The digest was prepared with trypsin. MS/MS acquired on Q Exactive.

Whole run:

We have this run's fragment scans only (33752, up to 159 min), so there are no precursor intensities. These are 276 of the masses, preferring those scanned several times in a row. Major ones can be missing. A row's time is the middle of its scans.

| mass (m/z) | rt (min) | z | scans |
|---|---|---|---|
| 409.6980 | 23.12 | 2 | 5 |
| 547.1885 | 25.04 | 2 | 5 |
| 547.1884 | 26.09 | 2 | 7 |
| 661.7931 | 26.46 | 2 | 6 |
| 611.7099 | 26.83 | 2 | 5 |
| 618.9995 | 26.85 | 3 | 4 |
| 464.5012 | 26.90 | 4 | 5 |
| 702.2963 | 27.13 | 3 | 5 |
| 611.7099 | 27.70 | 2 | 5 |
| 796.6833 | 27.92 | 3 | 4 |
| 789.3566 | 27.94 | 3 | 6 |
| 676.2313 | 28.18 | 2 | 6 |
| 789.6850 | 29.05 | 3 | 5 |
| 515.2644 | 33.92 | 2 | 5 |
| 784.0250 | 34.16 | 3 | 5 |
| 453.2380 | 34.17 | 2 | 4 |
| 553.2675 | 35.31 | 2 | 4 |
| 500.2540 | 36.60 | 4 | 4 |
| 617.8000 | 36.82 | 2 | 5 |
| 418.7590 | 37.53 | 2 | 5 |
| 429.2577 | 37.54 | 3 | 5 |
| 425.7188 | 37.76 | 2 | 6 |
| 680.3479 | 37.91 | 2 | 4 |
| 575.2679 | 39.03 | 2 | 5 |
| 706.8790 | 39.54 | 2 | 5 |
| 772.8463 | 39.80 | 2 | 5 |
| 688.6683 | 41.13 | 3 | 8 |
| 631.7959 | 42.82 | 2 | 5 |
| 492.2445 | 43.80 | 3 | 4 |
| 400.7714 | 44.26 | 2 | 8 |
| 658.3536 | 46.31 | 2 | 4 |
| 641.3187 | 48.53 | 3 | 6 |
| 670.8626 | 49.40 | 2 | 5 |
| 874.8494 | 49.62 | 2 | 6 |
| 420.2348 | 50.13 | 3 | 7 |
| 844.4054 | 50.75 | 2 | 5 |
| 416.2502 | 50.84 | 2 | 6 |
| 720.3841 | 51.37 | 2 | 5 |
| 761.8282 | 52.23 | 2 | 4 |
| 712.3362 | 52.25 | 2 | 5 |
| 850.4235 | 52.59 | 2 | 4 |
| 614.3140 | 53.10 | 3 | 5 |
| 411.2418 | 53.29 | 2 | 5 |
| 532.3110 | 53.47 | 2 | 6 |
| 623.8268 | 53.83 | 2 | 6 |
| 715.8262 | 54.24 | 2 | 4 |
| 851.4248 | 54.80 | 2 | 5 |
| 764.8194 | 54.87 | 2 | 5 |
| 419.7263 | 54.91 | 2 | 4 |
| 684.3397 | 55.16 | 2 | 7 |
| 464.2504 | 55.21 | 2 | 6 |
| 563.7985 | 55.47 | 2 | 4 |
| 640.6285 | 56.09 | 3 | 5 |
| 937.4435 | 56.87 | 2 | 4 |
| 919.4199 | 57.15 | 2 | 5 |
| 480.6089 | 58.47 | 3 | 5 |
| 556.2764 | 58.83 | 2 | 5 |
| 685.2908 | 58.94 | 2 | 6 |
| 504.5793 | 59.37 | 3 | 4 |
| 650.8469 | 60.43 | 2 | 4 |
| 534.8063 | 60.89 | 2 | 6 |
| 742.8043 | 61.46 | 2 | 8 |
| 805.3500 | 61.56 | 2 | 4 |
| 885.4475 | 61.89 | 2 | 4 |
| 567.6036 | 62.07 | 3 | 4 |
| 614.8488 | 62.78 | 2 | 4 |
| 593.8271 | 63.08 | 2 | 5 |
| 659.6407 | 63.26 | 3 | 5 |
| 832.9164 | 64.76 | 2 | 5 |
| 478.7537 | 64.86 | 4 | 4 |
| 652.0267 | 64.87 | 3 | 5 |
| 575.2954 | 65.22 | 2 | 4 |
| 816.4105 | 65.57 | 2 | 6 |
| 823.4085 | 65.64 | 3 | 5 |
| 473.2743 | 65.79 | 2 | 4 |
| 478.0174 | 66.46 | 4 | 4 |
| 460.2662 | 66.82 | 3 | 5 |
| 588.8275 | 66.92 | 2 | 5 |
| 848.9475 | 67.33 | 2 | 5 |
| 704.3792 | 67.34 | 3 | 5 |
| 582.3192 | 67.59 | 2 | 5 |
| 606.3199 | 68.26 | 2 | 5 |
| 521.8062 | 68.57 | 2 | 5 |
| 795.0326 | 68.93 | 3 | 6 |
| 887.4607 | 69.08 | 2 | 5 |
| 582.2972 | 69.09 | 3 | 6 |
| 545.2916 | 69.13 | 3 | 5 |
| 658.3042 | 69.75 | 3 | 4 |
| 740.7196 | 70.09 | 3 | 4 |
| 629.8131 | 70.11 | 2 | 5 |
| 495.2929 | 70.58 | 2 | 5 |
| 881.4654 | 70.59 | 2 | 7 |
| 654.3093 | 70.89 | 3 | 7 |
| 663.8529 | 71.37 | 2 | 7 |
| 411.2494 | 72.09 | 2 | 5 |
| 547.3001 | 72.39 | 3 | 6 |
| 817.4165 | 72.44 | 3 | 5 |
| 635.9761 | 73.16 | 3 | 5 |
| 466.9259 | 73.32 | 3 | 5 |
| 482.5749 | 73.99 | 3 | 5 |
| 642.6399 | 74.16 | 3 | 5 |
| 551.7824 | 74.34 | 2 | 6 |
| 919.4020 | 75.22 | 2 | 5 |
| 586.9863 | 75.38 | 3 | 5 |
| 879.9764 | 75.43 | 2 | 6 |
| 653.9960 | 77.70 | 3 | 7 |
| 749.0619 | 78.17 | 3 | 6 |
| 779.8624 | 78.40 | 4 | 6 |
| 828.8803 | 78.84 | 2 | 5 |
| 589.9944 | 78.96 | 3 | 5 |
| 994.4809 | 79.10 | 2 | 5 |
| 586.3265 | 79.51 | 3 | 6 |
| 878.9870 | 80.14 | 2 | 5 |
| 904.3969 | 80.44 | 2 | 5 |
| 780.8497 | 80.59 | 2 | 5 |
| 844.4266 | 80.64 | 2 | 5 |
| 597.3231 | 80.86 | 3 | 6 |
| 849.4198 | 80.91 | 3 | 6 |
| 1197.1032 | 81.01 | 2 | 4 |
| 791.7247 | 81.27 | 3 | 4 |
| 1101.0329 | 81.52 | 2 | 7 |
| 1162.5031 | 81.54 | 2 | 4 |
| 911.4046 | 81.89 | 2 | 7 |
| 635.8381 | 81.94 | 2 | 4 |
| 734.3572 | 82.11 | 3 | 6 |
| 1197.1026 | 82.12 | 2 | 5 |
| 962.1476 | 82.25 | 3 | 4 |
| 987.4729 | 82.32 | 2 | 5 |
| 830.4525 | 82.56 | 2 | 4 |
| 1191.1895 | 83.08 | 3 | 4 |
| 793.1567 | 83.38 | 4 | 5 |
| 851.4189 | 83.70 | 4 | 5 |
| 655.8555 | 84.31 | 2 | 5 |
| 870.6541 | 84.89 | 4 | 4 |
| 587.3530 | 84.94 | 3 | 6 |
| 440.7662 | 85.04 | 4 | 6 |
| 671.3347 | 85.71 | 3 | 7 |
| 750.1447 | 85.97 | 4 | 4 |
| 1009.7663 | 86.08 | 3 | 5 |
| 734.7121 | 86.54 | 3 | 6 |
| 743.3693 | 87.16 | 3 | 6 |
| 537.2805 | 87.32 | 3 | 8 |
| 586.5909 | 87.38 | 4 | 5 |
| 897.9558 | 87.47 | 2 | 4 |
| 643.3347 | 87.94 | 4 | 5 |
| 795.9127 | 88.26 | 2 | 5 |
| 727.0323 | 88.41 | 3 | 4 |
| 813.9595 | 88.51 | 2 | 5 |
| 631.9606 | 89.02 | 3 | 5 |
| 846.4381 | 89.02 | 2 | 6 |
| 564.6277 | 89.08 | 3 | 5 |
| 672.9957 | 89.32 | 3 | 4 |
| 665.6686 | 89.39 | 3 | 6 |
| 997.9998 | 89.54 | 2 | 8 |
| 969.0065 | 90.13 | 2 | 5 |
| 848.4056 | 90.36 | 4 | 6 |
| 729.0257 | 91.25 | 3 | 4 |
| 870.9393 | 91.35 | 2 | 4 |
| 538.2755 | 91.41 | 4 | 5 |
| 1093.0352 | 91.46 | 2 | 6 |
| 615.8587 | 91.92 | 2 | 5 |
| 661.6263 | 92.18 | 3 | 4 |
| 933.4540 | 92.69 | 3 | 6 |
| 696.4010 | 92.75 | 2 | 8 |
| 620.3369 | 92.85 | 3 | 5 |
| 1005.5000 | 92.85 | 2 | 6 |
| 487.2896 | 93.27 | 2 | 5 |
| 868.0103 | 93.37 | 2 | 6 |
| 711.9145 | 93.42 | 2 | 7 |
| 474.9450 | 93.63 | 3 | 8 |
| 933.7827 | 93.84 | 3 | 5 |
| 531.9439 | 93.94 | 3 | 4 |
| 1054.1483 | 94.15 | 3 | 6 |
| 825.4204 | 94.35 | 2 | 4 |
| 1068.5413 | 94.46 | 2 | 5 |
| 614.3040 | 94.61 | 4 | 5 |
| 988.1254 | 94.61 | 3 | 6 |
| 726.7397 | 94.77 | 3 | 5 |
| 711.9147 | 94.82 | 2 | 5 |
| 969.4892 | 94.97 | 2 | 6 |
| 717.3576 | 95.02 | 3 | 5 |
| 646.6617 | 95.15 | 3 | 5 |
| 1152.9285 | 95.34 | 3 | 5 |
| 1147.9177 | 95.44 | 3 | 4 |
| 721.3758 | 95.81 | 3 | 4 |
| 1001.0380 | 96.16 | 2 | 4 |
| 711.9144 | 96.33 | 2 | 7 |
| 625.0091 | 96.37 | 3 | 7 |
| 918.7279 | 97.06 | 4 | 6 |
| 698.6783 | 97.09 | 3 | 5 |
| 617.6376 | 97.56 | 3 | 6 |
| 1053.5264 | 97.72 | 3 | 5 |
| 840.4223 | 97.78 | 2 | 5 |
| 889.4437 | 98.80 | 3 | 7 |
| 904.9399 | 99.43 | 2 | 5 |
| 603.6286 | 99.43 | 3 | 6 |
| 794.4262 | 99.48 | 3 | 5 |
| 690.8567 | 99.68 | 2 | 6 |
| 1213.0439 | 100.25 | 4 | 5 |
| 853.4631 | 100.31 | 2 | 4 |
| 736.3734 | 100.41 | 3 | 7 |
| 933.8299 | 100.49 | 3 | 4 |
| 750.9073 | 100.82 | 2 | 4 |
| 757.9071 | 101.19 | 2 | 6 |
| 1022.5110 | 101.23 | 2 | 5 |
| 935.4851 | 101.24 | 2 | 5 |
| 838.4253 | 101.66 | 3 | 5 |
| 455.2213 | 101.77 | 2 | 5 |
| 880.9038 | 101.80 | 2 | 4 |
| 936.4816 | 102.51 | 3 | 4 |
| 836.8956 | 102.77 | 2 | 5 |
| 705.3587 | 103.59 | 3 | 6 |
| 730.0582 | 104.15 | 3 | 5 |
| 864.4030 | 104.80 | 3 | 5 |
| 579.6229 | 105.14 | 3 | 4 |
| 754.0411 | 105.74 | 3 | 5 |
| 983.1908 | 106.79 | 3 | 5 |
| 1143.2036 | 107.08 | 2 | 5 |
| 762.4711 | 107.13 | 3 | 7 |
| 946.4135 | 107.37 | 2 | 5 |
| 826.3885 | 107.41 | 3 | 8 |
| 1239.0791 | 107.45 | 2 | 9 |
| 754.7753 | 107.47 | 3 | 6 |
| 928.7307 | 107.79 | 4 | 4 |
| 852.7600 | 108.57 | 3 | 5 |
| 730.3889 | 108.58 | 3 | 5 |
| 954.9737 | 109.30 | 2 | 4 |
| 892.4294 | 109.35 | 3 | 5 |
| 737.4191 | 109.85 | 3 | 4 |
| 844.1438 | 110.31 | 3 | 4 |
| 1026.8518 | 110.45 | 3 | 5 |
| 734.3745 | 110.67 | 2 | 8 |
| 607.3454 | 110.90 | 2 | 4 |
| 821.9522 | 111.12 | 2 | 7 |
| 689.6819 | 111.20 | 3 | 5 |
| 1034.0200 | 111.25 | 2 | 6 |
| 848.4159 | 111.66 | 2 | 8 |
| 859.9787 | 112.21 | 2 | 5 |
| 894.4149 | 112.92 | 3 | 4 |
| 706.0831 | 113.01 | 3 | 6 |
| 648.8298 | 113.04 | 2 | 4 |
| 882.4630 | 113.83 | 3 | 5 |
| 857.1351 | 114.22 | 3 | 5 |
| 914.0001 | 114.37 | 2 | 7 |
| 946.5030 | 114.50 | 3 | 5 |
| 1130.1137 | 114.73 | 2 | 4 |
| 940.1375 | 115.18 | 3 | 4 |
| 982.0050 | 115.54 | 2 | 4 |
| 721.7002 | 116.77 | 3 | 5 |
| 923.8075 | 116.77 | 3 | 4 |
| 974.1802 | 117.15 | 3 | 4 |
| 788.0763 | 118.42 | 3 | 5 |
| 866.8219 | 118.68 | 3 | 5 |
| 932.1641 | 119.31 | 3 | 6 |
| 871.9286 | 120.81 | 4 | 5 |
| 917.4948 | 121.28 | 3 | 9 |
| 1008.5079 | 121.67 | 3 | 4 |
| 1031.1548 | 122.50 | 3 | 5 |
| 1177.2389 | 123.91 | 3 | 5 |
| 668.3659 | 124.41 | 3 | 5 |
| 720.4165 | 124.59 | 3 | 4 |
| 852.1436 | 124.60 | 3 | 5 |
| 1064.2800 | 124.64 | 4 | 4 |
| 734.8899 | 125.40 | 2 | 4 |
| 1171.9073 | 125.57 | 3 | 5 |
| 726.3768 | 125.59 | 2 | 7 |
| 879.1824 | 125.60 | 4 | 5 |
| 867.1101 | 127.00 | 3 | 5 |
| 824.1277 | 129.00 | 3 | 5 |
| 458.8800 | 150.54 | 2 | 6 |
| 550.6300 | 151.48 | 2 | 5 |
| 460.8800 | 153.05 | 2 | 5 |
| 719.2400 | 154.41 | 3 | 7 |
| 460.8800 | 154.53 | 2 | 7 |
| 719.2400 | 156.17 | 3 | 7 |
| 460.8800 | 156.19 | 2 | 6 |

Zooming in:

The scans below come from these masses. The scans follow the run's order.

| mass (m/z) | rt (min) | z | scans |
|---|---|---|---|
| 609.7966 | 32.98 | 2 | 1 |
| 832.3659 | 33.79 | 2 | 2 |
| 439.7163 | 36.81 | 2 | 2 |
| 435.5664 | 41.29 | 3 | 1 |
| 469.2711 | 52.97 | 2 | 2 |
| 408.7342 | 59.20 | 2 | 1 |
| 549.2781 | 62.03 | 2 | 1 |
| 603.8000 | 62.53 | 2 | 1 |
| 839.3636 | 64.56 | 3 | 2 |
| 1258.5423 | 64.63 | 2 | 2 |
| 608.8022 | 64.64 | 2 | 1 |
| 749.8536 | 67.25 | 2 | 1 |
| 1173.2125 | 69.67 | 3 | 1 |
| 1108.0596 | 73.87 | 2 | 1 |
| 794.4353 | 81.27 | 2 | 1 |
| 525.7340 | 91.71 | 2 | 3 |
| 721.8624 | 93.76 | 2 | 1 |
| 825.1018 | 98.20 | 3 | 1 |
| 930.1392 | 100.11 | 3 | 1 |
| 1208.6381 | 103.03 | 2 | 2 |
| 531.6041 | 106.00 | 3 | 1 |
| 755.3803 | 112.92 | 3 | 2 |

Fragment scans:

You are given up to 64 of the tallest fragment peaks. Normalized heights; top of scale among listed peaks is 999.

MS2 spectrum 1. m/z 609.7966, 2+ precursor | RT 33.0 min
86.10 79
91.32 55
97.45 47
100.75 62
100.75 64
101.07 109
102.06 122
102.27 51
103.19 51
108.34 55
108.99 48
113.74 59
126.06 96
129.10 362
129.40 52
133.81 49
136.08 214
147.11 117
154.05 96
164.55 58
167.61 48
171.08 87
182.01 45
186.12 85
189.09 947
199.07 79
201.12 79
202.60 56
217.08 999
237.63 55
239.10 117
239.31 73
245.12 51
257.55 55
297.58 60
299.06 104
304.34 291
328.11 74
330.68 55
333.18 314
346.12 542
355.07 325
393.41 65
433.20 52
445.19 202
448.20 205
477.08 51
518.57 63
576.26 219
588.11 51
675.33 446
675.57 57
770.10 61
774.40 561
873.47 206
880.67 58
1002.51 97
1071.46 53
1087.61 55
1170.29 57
Explained peaks:
ion	m/z
y1	147.11
y3	333.18
y4	448.20
y5	576.26
y6	675.33
y7	774.40
y8	873.47
y9	1002.51
b2	217.08
b3	346.12
b4	445.19
y1-H2O	129.10
b2-H2O	199.07
b3-H2O	328.11
a2	189.09
Imm-Q	101.07
Imm-E	102.06
First choice: SEEVVVQDGEK (99%)

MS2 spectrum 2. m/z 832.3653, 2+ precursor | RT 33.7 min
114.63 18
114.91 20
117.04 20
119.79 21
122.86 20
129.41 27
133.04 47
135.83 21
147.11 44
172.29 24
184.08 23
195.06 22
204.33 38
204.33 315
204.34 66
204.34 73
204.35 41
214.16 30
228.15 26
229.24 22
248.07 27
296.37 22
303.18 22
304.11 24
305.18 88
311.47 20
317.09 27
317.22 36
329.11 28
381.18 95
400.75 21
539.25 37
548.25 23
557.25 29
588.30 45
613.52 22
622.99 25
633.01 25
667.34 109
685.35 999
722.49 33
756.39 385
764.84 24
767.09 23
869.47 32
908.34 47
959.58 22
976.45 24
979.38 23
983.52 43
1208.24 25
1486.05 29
Explained peaks:
ion	m/z
y1	147.11
y3	305.18
y6	588.30
y7	685.35
y8	756.39
y9	869.47
y10	983.52
b9	908.34
b10	979.38
y7-H2O	667.34
b4-H2O	329.11
internal-SC[Carbamidomethyl]	248.07
internal-PPAD	381.18
internal-PPADGT	539.25
Imm-C(cam)	133.04
First choice: DGSSC[Carbamidomethyl]SSNIAPPADGTK (90%)

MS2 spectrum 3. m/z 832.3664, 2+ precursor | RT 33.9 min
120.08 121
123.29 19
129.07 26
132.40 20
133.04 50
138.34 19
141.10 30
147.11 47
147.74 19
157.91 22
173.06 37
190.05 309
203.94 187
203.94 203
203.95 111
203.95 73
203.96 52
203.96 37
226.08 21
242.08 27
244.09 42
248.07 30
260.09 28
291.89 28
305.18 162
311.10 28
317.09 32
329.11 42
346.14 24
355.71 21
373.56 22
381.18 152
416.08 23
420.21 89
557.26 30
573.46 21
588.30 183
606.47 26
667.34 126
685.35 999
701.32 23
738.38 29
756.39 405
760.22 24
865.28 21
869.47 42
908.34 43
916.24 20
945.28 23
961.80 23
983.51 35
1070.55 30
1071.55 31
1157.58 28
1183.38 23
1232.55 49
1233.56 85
The same precursor as scan 2 and at about the same time. Recurring here: that scan's b9, y1, y3, y6, y7, y8, y9 and y10.
Explained peaks:
ion	m/z
y1	147.11
y3	305.18
y4	420.21
y6	588.30
y7	685.35
y8	756.39
y9	869.47
y10	983.51
y11	1070.55
y12	1157.58
b2	173.06
b3	260.09
b9	908.34
y7-H2O	667.34
y8-H2O	738.38
b3-H2O	242.08
b4-H2O	329.11
internal-ADG	244.09
internal-SC[Carbamidomethyl]	248.07
internal-PPAD	381.18
Imm-C(cam)	133.04
y11+i	1071.55
First choice: DGSSC[Carbamidomethyl]SSNIAPPADGTK (99%)

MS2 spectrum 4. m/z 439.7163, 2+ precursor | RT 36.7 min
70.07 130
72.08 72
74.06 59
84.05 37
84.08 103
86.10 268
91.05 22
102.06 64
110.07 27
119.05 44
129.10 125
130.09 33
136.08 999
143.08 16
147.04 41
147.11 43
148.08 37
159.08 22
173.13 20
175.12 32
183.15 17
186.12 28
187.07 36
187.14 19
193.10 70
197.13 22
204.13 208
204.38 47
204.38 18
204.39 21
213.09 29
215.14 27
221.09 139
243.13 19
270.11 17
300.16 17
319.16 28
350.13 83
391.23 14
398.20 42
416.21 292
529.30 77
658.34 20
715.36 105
Explained peaks:
ion	m/z
y1	147.11
y2	204.13
y3	319.16
y4	416.21
y5	529.30
y6	658.34
y7	715.36
b2	221.09
b3	350.13
y1-H2O	129.10
y1-NH3	130.09
y2-H2O	186.12
y4-H2O	398.20
a2	193.10
internal-GE-CO	159.08
internal-GE	187.07
internal-PD	213.09
internal-EL-CO	215.14
internal-EL	243.13
internal-PDG	270.11
internal-GEL	300.16
Imm-P	70.07
Imm-E-H2O	84.05
Imm-K-NH3	84.08
Imm-L/I	86.10
Imm-E	102.06
Imm-Y	136.08
First choice: YGELPDGK (99%)

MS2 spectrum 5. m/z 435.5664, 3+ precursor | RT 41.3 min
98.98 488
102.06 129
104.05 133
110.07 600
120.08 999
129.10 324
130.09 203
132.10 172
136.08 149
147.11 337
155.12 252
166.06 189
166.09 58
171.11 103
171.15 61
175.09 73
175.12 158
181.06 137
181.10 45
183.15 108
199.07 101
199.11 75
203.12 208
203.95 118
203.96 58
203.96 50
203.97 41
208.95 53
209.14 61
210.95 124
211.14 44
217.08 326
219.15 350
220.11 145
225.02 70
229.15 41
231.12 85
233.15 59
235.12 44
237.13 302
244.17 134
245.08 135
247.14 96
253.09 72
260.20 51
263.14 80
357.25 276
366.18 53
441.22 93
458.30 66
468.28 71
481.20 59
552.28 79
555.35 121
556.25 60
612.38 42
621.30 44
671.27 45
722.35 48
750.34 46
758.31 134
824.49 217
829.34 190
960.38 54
Explained peaks:
ion	m/z
y1	147.11
y2	260.20
y3	357.25
y4	458.30
y5	555.35
y8	824.49
b2	245.08
b4	481.20
b7	750.34
y1-H2O	129.10
y1-NH3	130.09
a2	217.08
a7	722.35
internal-EVH	366.18
Imm-E	102.06
Imm-H	110.07
First choice: DEVHPTAPTPLK (99%)

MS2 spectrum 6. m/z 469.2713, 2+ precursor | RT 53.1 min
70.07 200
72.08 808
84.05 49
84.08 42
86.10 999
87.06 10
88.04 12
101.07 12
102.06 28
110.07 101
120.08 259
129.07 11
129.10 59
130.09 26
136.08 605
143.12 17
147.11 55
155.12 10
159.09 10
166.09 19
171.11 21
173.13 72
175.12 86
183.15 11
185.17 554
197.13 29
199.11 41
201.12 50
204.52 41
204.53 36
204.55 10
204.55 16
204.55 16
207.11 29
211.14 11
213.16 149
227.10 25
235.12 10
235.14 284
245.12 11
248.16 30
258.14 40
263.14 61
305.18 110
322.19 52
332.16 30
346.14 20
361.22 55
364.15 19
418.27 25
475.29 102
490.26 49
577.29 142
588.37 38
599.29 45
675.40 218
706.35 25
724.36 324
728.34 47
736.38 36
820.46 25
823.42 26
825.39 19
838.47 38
Explained peaks:
ion	m/z
y1	147.11
y2	248.16
y3	305.18
y4	418.27
y5	475.29
y6	588.37
y7	675.40
y8	838.47
b2	263.14
y1-H2O	129.10
y1-NH3	130.09
y4-NH3^2	201.12
y8-H2O	820.46
b3-H2O	332.16
a2	235.14
internal-LG-CO	143.12
internal-LG	171.11
internal-SLG	258.14
Imm-V	72.08
Imm-K-NH3	84.08
Imm-L/I	86.10
Imm-Y	136.08
First choice: VYSLGIGTK (99%)

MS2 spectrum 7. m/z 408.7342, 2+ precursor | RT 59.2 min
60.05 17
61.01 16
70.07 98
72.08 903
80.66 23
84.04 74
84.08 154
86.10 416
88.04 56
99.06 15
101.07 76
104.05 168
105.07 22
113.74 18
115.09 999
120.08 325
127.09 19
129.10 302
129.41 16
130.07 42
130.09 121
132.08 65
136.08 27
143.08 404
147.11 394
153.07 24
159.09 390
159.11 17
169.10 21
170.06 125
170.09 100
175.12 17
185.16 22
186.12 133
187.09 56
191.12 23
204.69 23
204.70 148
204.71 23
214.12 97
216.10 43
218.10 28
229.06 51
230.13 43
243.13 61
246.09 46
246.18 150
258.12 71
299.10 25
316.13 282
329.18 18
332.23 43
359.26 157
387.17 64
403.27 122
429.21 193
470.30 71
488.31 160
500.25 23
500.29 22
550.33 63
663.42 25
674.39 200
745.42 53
Explained peaks:
ion	m/z
y1	147.11
y2	246.18
y3	359.26
y4	488.31
y5	674.39
y6	745.42
b2	143.08
y1-H2O	129.10
y1-NH3	130.09
y4-H2O	470.30
y5-NH3^2	329.18
a2	115.09
internal-AW-CO	230.13
internal-EL	243.13
internal-AW	258.12
internal-WE	316.13
internal-AWE	387.17
internal-WEL	429.21
internal-AWEL	500.25
Imm-V	72.08
Imm-E-H2O	84.04
Imm-K-NH3	84.08
Imm-L/I	86.10
Imm-W	159.09
First choice: AAWELVK (98%)

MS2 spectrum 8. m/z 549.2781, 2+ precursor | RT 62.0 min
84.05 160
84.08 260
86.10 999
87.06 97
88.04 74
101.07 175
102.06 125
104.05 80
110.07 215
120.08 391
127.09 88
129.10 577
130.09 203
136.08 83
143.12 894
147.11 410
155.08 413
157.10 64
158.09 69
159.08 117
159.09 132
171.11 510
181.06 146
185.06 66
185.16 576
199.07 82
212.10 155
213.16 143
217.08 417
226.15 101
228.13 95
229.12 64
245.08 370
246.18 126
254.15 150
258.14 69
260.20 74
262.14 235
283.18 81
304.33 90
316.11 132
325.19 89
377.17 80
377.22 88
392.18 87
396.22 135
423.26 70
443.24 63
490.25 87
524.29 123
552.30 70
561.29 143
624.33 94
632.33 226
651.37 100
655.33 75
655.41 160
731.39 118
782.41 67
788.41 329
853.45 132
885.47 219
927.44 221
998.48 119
Explained peaks:
ion	m/z
y1	147.11
y2	246.18
y3	377.22
y4	524.29
y5	655.33
y8	927.44
y9	998.48
b2	171.11
b3	228.13
y1-H2O	129.10
y1-NH3	130.09
a2	143.12
Imm-K-NH3	84.08
Imm-N	87.06
Imm-M	104.05
Imm-F	120.08
First choice: VAGTNMFMVK (99%)
Apparently also in the isolation window: DEAMVEYLK, charge 2, m/z 549.26; its peaks: b2 245.08, y2 260.20, b3 316.11, y3 423.26, y4 552.30, y5 651.37, y6 782.41, y7 853.45

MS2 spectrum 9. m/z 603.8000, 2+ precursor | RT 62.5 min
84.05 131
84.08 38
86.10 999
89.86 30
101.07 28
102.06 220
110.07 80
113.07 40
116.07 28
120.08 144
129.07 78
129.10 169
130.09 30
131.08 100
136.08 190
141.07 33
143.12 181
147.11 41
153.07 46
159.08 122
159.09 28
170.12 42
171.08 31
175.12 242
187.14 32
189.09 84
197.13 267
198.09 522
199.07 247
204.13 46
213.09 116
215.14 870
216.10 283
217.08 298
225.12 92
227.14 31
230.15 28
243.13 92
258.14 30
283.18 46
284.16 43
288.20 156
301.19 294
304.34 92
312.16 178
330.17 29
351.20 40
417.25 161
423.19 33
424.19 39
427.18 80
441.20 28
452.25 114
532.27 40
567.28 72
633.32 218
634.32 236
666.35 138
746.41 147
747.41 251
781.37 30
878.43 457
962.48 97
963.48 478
Explained peaks:
ion	m/z
y1	147.11
y2	204.13
y3	351.20
y4	452.25
y5	567.28
y6	666.35
y7	781.37
y8	878.43
b2	159.08
b3	216.10
y1-H2O	129.10
y1-NH3	130.09
b2-H2O	141.07
b3-H2O	198.09
a2	131.08
internal-SGL	258.14
internal-PDV	312.16
internal-PDVD	427.18
Imm-K-NH3	84.08
Imm-L/I	86.10
Imm-F	120.08
First choice: ASGLPDVDTFGK (90%)

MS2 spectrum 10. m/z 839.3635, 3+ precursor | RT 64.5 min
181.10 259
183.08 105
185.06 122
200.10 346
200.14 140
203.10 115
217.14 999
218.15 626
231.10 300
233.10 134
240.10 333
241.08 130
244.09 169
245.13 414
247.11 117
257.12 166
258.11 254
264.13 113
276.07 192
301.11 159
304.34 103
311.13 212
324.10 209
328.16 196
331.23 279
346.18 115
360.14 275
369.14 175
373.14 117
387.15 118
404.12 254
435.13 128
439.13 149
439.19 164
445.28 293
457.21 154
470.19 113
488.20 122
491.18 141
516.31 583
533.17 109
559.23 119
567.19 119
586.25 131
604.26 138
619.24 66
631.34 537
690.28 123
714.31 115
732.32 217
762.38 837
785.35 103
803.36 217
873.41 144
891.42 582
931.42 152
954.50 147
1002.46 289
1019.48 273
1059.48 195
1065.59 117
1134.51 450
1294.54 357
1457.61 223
Explained peaks:
ion	m/z
y2	218.15
y3	331.23
y4	445.28
y5	516.31
y6	631.34
y7	762.38
y8	891.42
y9	1019.48
y10	1134.51
y11	1294.54
y12	1457.61
b2	245.13
b3	346.18
b5	604.26
b6	732.32
b7	803.36
b8	931.42
b9	1059.48
y2-H2O	200.14
y8-H2O	873.41
y9-NH3	1002.46
b4-H2O	457.21
b5-H2O	586.25
b6-H2O	714.31
b7-H2O	785.35
a2	217.14
internal-QA	200.10
internal-TE-CO	203.10
internal-TE	231.10
internal-MT	233.10
internal-EQ-H2O	240.10
internal-DQ	244.09
internal-QQ	257.12
internal-EQ	258.11
internal-C[Carbamidomethyl]D	276.07
internal-DAN	301.11
internal-YC[Carbamidomethyl]	324.10
internal-QAQ	328.16
internal-TEE	360.14
internal-EEQ-H2O	369.14
internal-DQE	373.14
internal-EEQ	387.15
internal-C[Carbamidomethyl]DQ	404.12
internal-YC[Carbamidomethyl]D	439.13
internal-TEEQ	488.20
internal-MTEE	491.18
internal-C[Carbamidomethyl]DQE	533.17
internal-QYC[Carbamidomethyl]D	567.19
First choice: IMTEEQAQQYC[Carbamidomethyl]DQEMDANLAK (99%)

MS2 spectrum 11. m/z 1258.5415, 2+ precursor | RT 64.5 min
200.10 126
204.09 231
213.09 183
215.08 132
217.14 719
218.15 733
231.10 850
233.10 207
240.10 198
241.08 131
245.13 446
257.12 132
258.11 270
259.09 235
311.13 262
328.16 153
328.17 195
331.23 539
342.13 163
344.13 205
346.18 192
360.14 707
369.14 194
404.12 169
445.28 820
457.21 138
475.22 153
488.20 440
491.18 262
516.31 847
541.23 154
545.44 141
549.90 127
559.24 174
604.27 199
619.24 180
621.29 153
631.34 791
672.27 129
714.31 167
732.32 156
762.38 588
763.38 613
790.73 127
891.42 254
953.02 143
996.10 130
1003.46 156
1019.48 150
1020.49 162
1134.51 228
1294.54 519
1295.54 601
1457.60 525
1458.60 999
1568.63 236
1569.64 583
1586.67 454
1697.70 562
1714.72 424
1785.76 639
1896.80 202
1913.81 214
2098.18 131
Same neutral mass as scan 10, in a different charge state and at about the same time. Shared peaks include scan 10's y5, y6, y7, y8, y9, y10, y11 and y12.
Explained peaks:
ion	m/z
y2	218.15
y3	331.23
y4	445.28
y5	516.31
y6	631.34
y7	762.38
y8	891.42
y9	1019.48
y10	1134.51
y11	1294.54
y12	1457.60
b2	245.13
b3	346.18
b4	475.22
b5	604.27
b6	732.32
y13-NH3	1568.63
b3-H2O	328.17
b4-H2O	457.21
b6-H2O	714.31
a2	217.14
internal-QA	200.10
internal-TE-H2O	213.09
internal-MT-H2O	215.08
internal-TE	231.10
internal-MT	233.10
internal-EQ-H2O	240.10
internal-EE-H2O	241.08
internal-QQ	257.12
internal-EQ	258.11
internal-EE	259.09
internal-QAQ	328.16
internal-TEE-H2O	342.13
internal-TEE	360.14
internal-C[Carbamidomethyl]DQ	404.12
internal-TEEQ	488.20
internal-MTEE	491.18
y9+i	1020.49
y11+i	1295.54
First choice: IMTEEQAQQYC[Carbamidomethyl]DQEMDANLAK (99%)

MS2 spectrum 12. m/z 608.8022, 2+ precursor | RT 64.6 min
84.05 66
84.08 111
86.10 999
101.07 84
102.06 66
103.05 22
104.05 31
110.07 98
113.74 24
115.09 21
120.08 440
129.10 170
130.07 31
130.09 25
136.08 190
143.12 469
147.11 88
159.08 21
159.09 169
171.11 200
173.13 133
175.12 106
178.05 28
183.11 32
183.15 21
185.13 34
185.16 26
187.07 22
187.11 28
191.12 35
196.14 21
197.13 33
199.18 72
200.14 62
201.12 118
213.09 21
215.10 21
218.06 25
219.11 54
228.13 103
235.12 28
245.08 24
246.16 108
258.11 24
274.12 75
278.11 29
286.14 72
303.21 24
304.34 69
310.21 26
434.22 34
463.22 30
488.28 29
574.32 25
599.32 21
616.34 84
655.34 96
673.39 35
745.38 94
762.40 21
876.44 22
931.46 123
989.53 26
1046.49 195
Explained peaks:
ion	m/z
y1	175.12
y2	246.16
y4	488.28
y5	616.34
y6	745.38
y7	931.46
y8	1046.49
b2	171.11
b3	286.14
y5-NH3	599.32
a2	143.12
internal-VD-CO	187.11
internal-VD	215.10
internal-EQ	258.11
Imm-E-H2O	84.05
Imm-L/I	86.10
Imm-Q	101.07
Imm-E	102.06
Imm-W	159.09
First choice: AVDWEQLEAR (99%)

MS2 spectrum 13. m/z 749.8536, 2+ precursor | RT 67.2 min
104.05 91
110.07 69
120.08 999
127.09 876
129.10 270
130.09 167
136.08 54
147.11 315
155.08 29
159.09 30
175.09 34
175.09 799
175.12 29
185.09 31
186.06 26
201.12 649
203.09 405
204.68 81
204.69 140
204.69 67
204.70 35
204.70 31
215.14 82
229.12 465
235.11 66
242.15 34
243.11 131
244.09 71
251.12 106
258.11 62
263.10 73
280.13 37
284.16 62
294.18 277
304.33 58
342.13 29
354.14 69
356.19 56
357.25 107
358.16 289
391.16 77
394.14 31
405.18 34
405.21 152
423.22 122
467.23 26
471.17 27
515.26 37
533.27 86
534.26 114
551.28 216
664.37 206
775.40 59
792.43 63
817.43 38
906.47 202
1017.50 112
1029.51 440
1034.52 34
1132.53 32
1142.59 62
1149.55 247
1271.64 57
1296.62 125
Explained peaks:
ion	m/z
y1	147.11
y2	294.18
y3	423.22
y4	551.28
y5	664.37
y6	792.43
y7	906.47
y8	1034.52
y9	1149.55
y10	1296.62
b2	203.09
y1-H2O	129.10
y1-NH3	130.09
y3-H2O	405.21
y4-H2O	533.27
y4-NH3	534.26
y6-NH3	775.40
y8-NH3	1017.50
y9-NH3	1132.53
a2	175.09
internal-FD-CO	235.11
internal-QI	242.15
internal-QN	243.11
internal-DQ	244.09
internal-QE	258.11
internal-FD	263.10
internal-NQI	356.19
internal-FDQ	391.16
internal-MFD	394.14
internal-QEF	405.18
Imm-M	104.05
Imm-F	120.08
First choice: AMFDQNQIQEFK (99%)

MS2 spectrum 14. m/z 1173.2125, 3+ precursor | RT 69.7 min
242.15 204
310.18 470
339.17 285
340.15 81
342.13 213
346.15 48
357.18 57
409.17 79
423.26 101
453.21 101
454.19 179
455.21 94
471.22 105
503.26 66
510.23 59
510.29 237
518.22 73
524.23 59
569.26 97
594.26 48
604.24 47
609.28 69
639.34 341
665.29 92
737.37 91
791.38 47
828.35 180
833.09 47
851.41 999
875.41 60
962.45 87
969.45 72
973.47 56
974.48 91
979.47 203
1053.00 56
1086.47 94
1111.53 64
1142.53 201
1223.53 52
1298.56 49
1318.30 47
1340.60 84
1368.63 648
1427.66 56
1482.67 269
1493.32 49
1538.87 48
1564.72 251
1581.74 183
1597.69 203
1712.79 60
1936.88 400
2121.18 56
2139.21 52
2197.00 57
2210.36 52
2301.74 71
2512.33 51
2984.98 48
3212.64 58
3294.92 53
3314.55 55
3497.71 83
Explained peaks: no ion series assigned
First choice: no reliable match

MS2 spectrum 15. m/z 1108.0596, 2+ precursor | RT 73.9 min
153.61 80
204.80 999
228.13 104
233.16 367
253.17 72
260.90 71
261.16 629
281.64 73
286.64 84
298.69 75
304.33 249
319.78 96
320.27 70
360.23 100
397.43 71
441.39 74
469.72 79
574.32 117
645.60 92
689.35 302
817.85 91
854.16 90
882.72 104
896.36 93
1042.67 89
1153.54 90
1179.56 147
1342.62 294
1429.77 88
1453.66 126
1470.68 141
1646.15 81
Explained peaks:
ion	m/z
y5	574.32
y6	689.35
y10	1179.56
y11	1342.62
y12	1470.68
b2	261.16
b3	360.23
y12-NH3	1453.66
a2	233.16
internal-VQ	228.13
First choice: LFVQGSIQYNNYVDQEGIK (90%)

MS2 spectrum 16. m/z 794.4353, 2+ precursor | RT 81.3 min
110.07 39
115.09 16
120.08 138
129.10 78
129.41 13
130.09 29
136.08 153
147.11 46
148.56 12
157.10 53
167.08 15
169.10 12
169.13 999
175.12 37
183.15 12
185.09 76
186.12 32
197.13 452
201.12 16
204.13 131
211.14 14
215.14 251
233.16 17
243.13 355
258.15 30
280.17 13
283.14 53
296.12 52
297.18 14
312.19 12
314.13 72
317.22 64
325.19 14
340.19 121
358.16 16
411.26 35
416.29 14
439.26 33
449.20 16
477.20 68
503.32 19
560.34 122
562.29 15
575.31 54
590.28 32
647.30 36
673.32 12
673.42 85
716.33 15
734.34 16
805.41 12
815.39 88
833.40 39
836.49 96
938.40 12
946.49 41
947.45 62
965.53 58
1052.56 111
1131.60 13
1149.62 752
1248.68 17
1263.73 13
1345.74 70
Explained peaks:
ion	m/z
y1	147.11
y2	204.13
y3	317.22
y4	416.29
y5	503.32
y6	560.34
y7	673.42
y8	836.49
y9	965.53
y10	1052.56
y11	1149.62
y11^2	575.31
y12	1248.68
y13	1345.74
b2	243.13
b3	340.19
b4	439.26
y1-H2O	129.10
y1-NH3	130.09
y2-H2O	186.12
y11-H2O	1131.60
a2	215.14
a3	312.19
a4	411.26
internal-PS-CO	157.10
internal-PS-H2O	167.08
internal-PV-CO	169.13
internal-PS	185.09
internal-PV	197.13
internal-LGS	258.15
internal-PSE-H2O	296.12
internal-PSE	314.13
internal-PSEY	477.20
internal-PSEYL	590.28
internal-PSEYLG	647.30
internal-PVPSEY	673.32
Imm-Y	136.08
First choice: LEPVPSEYLGSVIGK (99%)

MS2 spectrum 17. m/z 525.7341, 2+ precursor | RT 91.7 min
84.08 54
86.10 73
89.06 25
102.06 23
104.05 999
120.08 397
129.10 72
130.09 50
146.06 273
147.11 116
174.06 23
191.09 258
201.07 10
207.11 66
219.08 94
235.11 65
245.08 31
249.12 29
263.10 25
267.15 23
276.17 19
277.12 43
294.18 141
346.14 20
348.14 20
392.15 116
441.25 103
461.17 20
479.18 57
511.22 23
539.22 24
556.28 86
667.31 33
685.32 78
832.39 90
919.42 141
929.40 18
Explained peaks:
ion	m/z
y1	147.11
y2	294.18
y3	441.25
y4	556.28
y5	685.32
y6	832.39
y7	919.42
b2	219.08
y1-H2O	129.10
y1-NH3	130.09
y2-H2O	276.17
y5-H2O	667.31
b2-H2O	201.07
b3-H2O	348.14
a2	191.09
internal-SF-CO	207.11
internal-SF	235.11
internal-ED	245.08
internal-FE-CO	249.12
internal-DF	263.10
internal-FE	277.12
internal-FED	392.15
internal-SFED	479.18
internal-FEDF	539.22
Imm-K-NH3	84.08
Imm-E	102.06
Imm-M	104.05
Imm-F	120.08
First choice: MSFEDFFK (99%)

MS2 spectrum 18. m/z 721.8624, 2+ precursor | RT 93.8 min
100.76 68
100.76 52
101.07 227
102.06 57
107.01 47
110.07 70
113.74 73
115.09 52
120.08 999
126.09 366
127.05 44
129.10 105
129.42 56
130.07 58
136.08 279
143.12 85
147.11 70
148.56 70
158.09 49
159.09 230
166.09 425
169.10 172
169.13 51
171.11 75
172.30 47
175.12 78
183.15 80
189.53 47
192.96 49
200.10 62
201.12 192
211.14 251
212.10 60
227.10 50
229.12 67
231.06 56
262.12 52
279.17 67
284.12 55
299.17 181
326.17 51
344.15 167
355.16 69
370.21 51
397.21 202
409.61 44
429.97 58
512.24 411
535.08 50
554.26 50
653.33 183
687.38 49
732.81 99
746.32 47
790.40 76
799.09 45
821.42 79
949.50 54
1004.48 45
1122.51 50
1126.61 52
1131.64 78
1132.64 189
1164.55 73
Explained peaks:
ion	m/z
y1	166.09
y2	279.17
y7	790.40
b2	171.11
b3	299.17
b4	370.21
b7	653.33
b9	821.42
b12	1164.55
a2	143.12
internal-GPE	284.12
internal-LDD	344.15
internal-AGPE	355.16
internal-PALD	397.21
internal-PALDD	512.24
Imm-Q	101.07
Imm-E	102.06
Imm-F	120.08
First choice: VAQAGPEPALDDLF (99%)

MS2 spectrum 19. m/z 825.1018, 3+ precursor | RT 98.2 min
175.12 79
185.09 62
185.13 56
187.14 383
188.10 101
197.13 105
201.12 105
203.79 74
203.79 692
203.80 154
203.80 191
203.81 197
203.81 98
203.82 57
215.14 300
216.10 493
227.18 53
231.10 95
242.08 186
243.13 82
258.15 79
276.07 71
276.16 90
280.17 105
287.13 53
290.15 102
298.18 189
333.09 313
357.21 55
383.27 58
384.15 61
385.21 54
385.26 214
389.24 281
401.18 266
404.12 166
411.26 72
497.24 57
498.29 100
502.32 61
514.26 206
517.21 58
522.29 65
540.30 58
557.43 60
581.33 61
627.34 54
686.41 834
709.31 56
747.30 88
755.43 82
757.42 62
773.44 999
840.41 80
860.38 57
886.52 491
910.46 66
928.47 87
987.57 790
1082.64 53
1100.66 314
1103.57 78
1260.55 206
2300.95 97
Explained peaks:
ion	m/z
y2	276.16
y3	389.24
y4	502.32
y6	686.41
y7	773.44
y8	886.52
y9	987.57
y10	1100.66
b2	216.10
b4	401.18
b5	514.26
b9	928.47
b12	1260.55
y2-H2O	258.15
y7-H2O	755.43
y10-H2O	1082.64
b4-NH3	384.15
b5-NH3	497.24
b8-NH3	840.41
b9-H2O	910.46
a2	188.10
internal-SP	185.09
internal-LA	185.13
internal-IT-CO	187.14
internal-IT-H2O	197.13
internal-IS	201.12
internal-IT	215.14
internal-LL	227.18
internal-TE	231.10
internal-EL	243.13
internal-C[Carbamidomethyl]D	276.07
internal-ISP-H2O	280.17
internal-TGQ	287.13
internal-ISP	298.18
internal-GC[Carbamidomethyl]D	333.09
internal-ISPS	385.21
internal-AGC[Carbamidomethyl]D	404.12
internal-PSLL	411.26
internal-PSLLE	540.30
First choice: NTGQITELAGC[Carbamidomethyl]DLLTISPSLLEK (99%)

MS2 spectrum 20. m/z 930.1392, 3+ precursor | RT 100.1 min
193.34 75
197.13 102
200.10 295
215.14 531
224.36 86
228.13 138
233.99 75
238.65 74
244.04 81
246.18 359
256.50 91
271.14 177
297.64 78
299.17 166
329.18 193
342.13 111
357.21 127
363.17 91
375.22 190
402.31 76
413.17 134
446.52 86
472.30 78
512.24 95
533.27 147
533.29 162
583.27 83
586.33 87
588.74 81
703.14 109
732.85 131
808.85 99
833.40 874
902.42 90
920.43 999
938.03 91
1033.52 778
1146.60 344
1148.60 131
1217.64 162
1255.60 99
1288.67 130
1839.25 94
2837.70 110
Explained peaks:
ion	m/z
y2	246.18
y3	375.22
y5	533.29
y8	833.40
y9	920.43
y10	1033.52
y11	1146.60
y12	1217.64
y13	1288.67
b2	215.14
b3	329.18
y3-H2O	357.21
y9-H2O	902.42
b2-H2O	197.13
b13-H2O	1255.60
internal-QA	200.10
internal-IN	228.13
internal-QAA	271.14
internal-AVQ	299.17
internal-PDE	342.13
internal-AYGA	363.17
internal-PDEA	413.17
internal-PDEAV	512.24
internal-PDEAVA	583.27
First choice: TINPDEAVAYGAAVQAAILSGDQSAEVK (90%)

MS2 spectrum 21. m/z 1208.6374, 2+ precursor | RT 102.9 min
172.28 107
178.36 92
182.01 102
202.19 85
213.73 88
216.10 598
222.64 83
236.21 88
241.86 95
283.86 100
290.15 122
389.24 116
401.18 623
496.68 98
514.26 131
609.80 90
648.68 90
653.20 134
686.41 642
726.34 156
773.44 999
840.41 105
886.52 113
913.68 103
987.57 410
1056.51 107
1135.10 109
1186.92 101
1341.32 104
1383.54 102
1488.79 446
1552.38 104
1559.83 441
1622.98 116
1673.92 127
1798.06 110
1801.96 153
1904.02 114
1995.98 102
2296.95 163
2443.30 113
Relative to scan 19, the neutral mass is about 57.02 Da lighter. Shared peaks include that scan's b2, b4, b5, y3, y6, y7, y8 and y9.
Explained peaks:
ion	m/z
y3	389.24
y6	686.41
y7	773.44
y8	886.52
y9	987.57
y14	1488.79
y15	1559.83
y17	1801.96
b2	216.10
b4	401.18
b5	514.26
b7-H2O	726.34
b8-NH3	840.41
First choice: NTGQITELAGCDLLTISPSLLEK (99%)

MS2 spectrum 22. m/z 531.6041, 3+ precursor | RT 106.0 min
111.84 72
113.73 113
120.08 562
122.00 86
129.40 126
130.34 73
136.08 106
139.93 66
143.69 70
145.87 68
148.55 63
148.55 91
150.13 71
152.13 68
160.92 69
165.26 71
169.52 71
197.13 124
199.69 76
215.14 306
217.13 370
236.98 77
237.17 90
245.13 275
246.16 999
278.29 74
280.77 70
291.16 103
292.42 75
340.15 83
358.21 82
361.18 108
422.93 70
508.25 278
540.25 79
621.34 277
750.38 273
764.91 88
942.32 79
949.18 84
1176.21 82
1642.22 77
Explained peaks:
ion	m/z
y2	246.16
y3	361.18
y4	508.25
y5	621.34
y6	750.38
b3-H2O	340.15
a2	215.14
internal-PF-CO	217.13
internal-PF	245.13
internal-PFL	358.21
Imm-F	120.08
First choice: ELDPFLQELFDAR (90%)

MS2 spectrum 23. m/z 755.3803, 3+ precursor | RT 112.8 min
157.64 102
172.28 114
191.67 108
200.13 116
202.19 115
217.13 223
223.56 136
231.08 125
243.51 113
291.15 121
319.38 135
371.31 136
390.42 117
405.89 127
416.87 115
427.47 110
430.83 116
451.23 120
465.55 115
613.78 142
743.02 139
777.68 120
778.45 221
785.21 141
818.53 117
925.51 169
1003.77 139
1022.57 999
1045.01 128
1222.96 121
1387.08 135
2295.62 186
Explained peaks: no ion series assigned
First choice: unassigned

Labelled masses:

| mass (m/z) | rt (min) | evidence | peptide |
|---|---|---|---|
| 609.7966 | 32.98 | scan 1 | SEEVVVQDGEK |
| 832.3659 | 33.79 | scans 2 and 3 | DGSSC[Carbamidomethyl]SSNIAPPADGTK |
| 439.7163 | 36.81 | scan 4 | YGELPDGK |
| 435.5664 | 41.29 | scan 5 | DEVHPTAPTPLK |
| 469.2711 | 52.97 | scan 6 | VYSLGIGTK |
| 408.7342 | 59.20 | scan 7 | AAWELVK |
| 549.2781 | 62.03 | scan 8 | VAGTNMFMVK |
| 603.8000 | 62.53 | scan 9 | ASGLPDVDTFGK |
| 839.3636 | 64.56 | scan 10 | IMTEEQAQQYC[Carbamidomethyl]DQEMDANLAK |
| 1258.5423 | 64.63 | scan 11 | IMTEEQAQQYC[Carbamidomethyl]DQEMDANLAK |
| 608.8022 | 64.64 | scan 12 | AVDWEQLEAR |
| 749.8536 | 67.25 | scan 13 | AMFDQNQIQEFK |
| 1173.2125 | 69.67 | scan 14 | unassigned |
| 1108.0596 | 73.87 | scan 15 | LFVQGSIQYNNYVDQEGIK |
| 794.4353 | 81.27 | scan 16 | LEPVPSEYLGSVIGK |
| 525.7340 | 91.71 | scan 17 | MSFEDFFK |
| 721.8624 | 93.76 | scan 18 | VAQAGPEPALDDLF |
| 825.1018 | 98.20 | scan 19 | NTGQITELAGC[Carbamidomethyl]DLLTISPSLLEK |
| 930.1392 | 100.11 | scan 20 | TINPDEAVAYGAAVQAAILSGDQSAEVK |
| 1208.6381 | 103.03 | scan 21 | NTGQITELAGCDLLTISPSLLEK |
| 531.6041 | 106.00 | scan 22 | ELDPFLQELFDAR |
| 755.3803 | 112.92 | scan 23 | unassigned |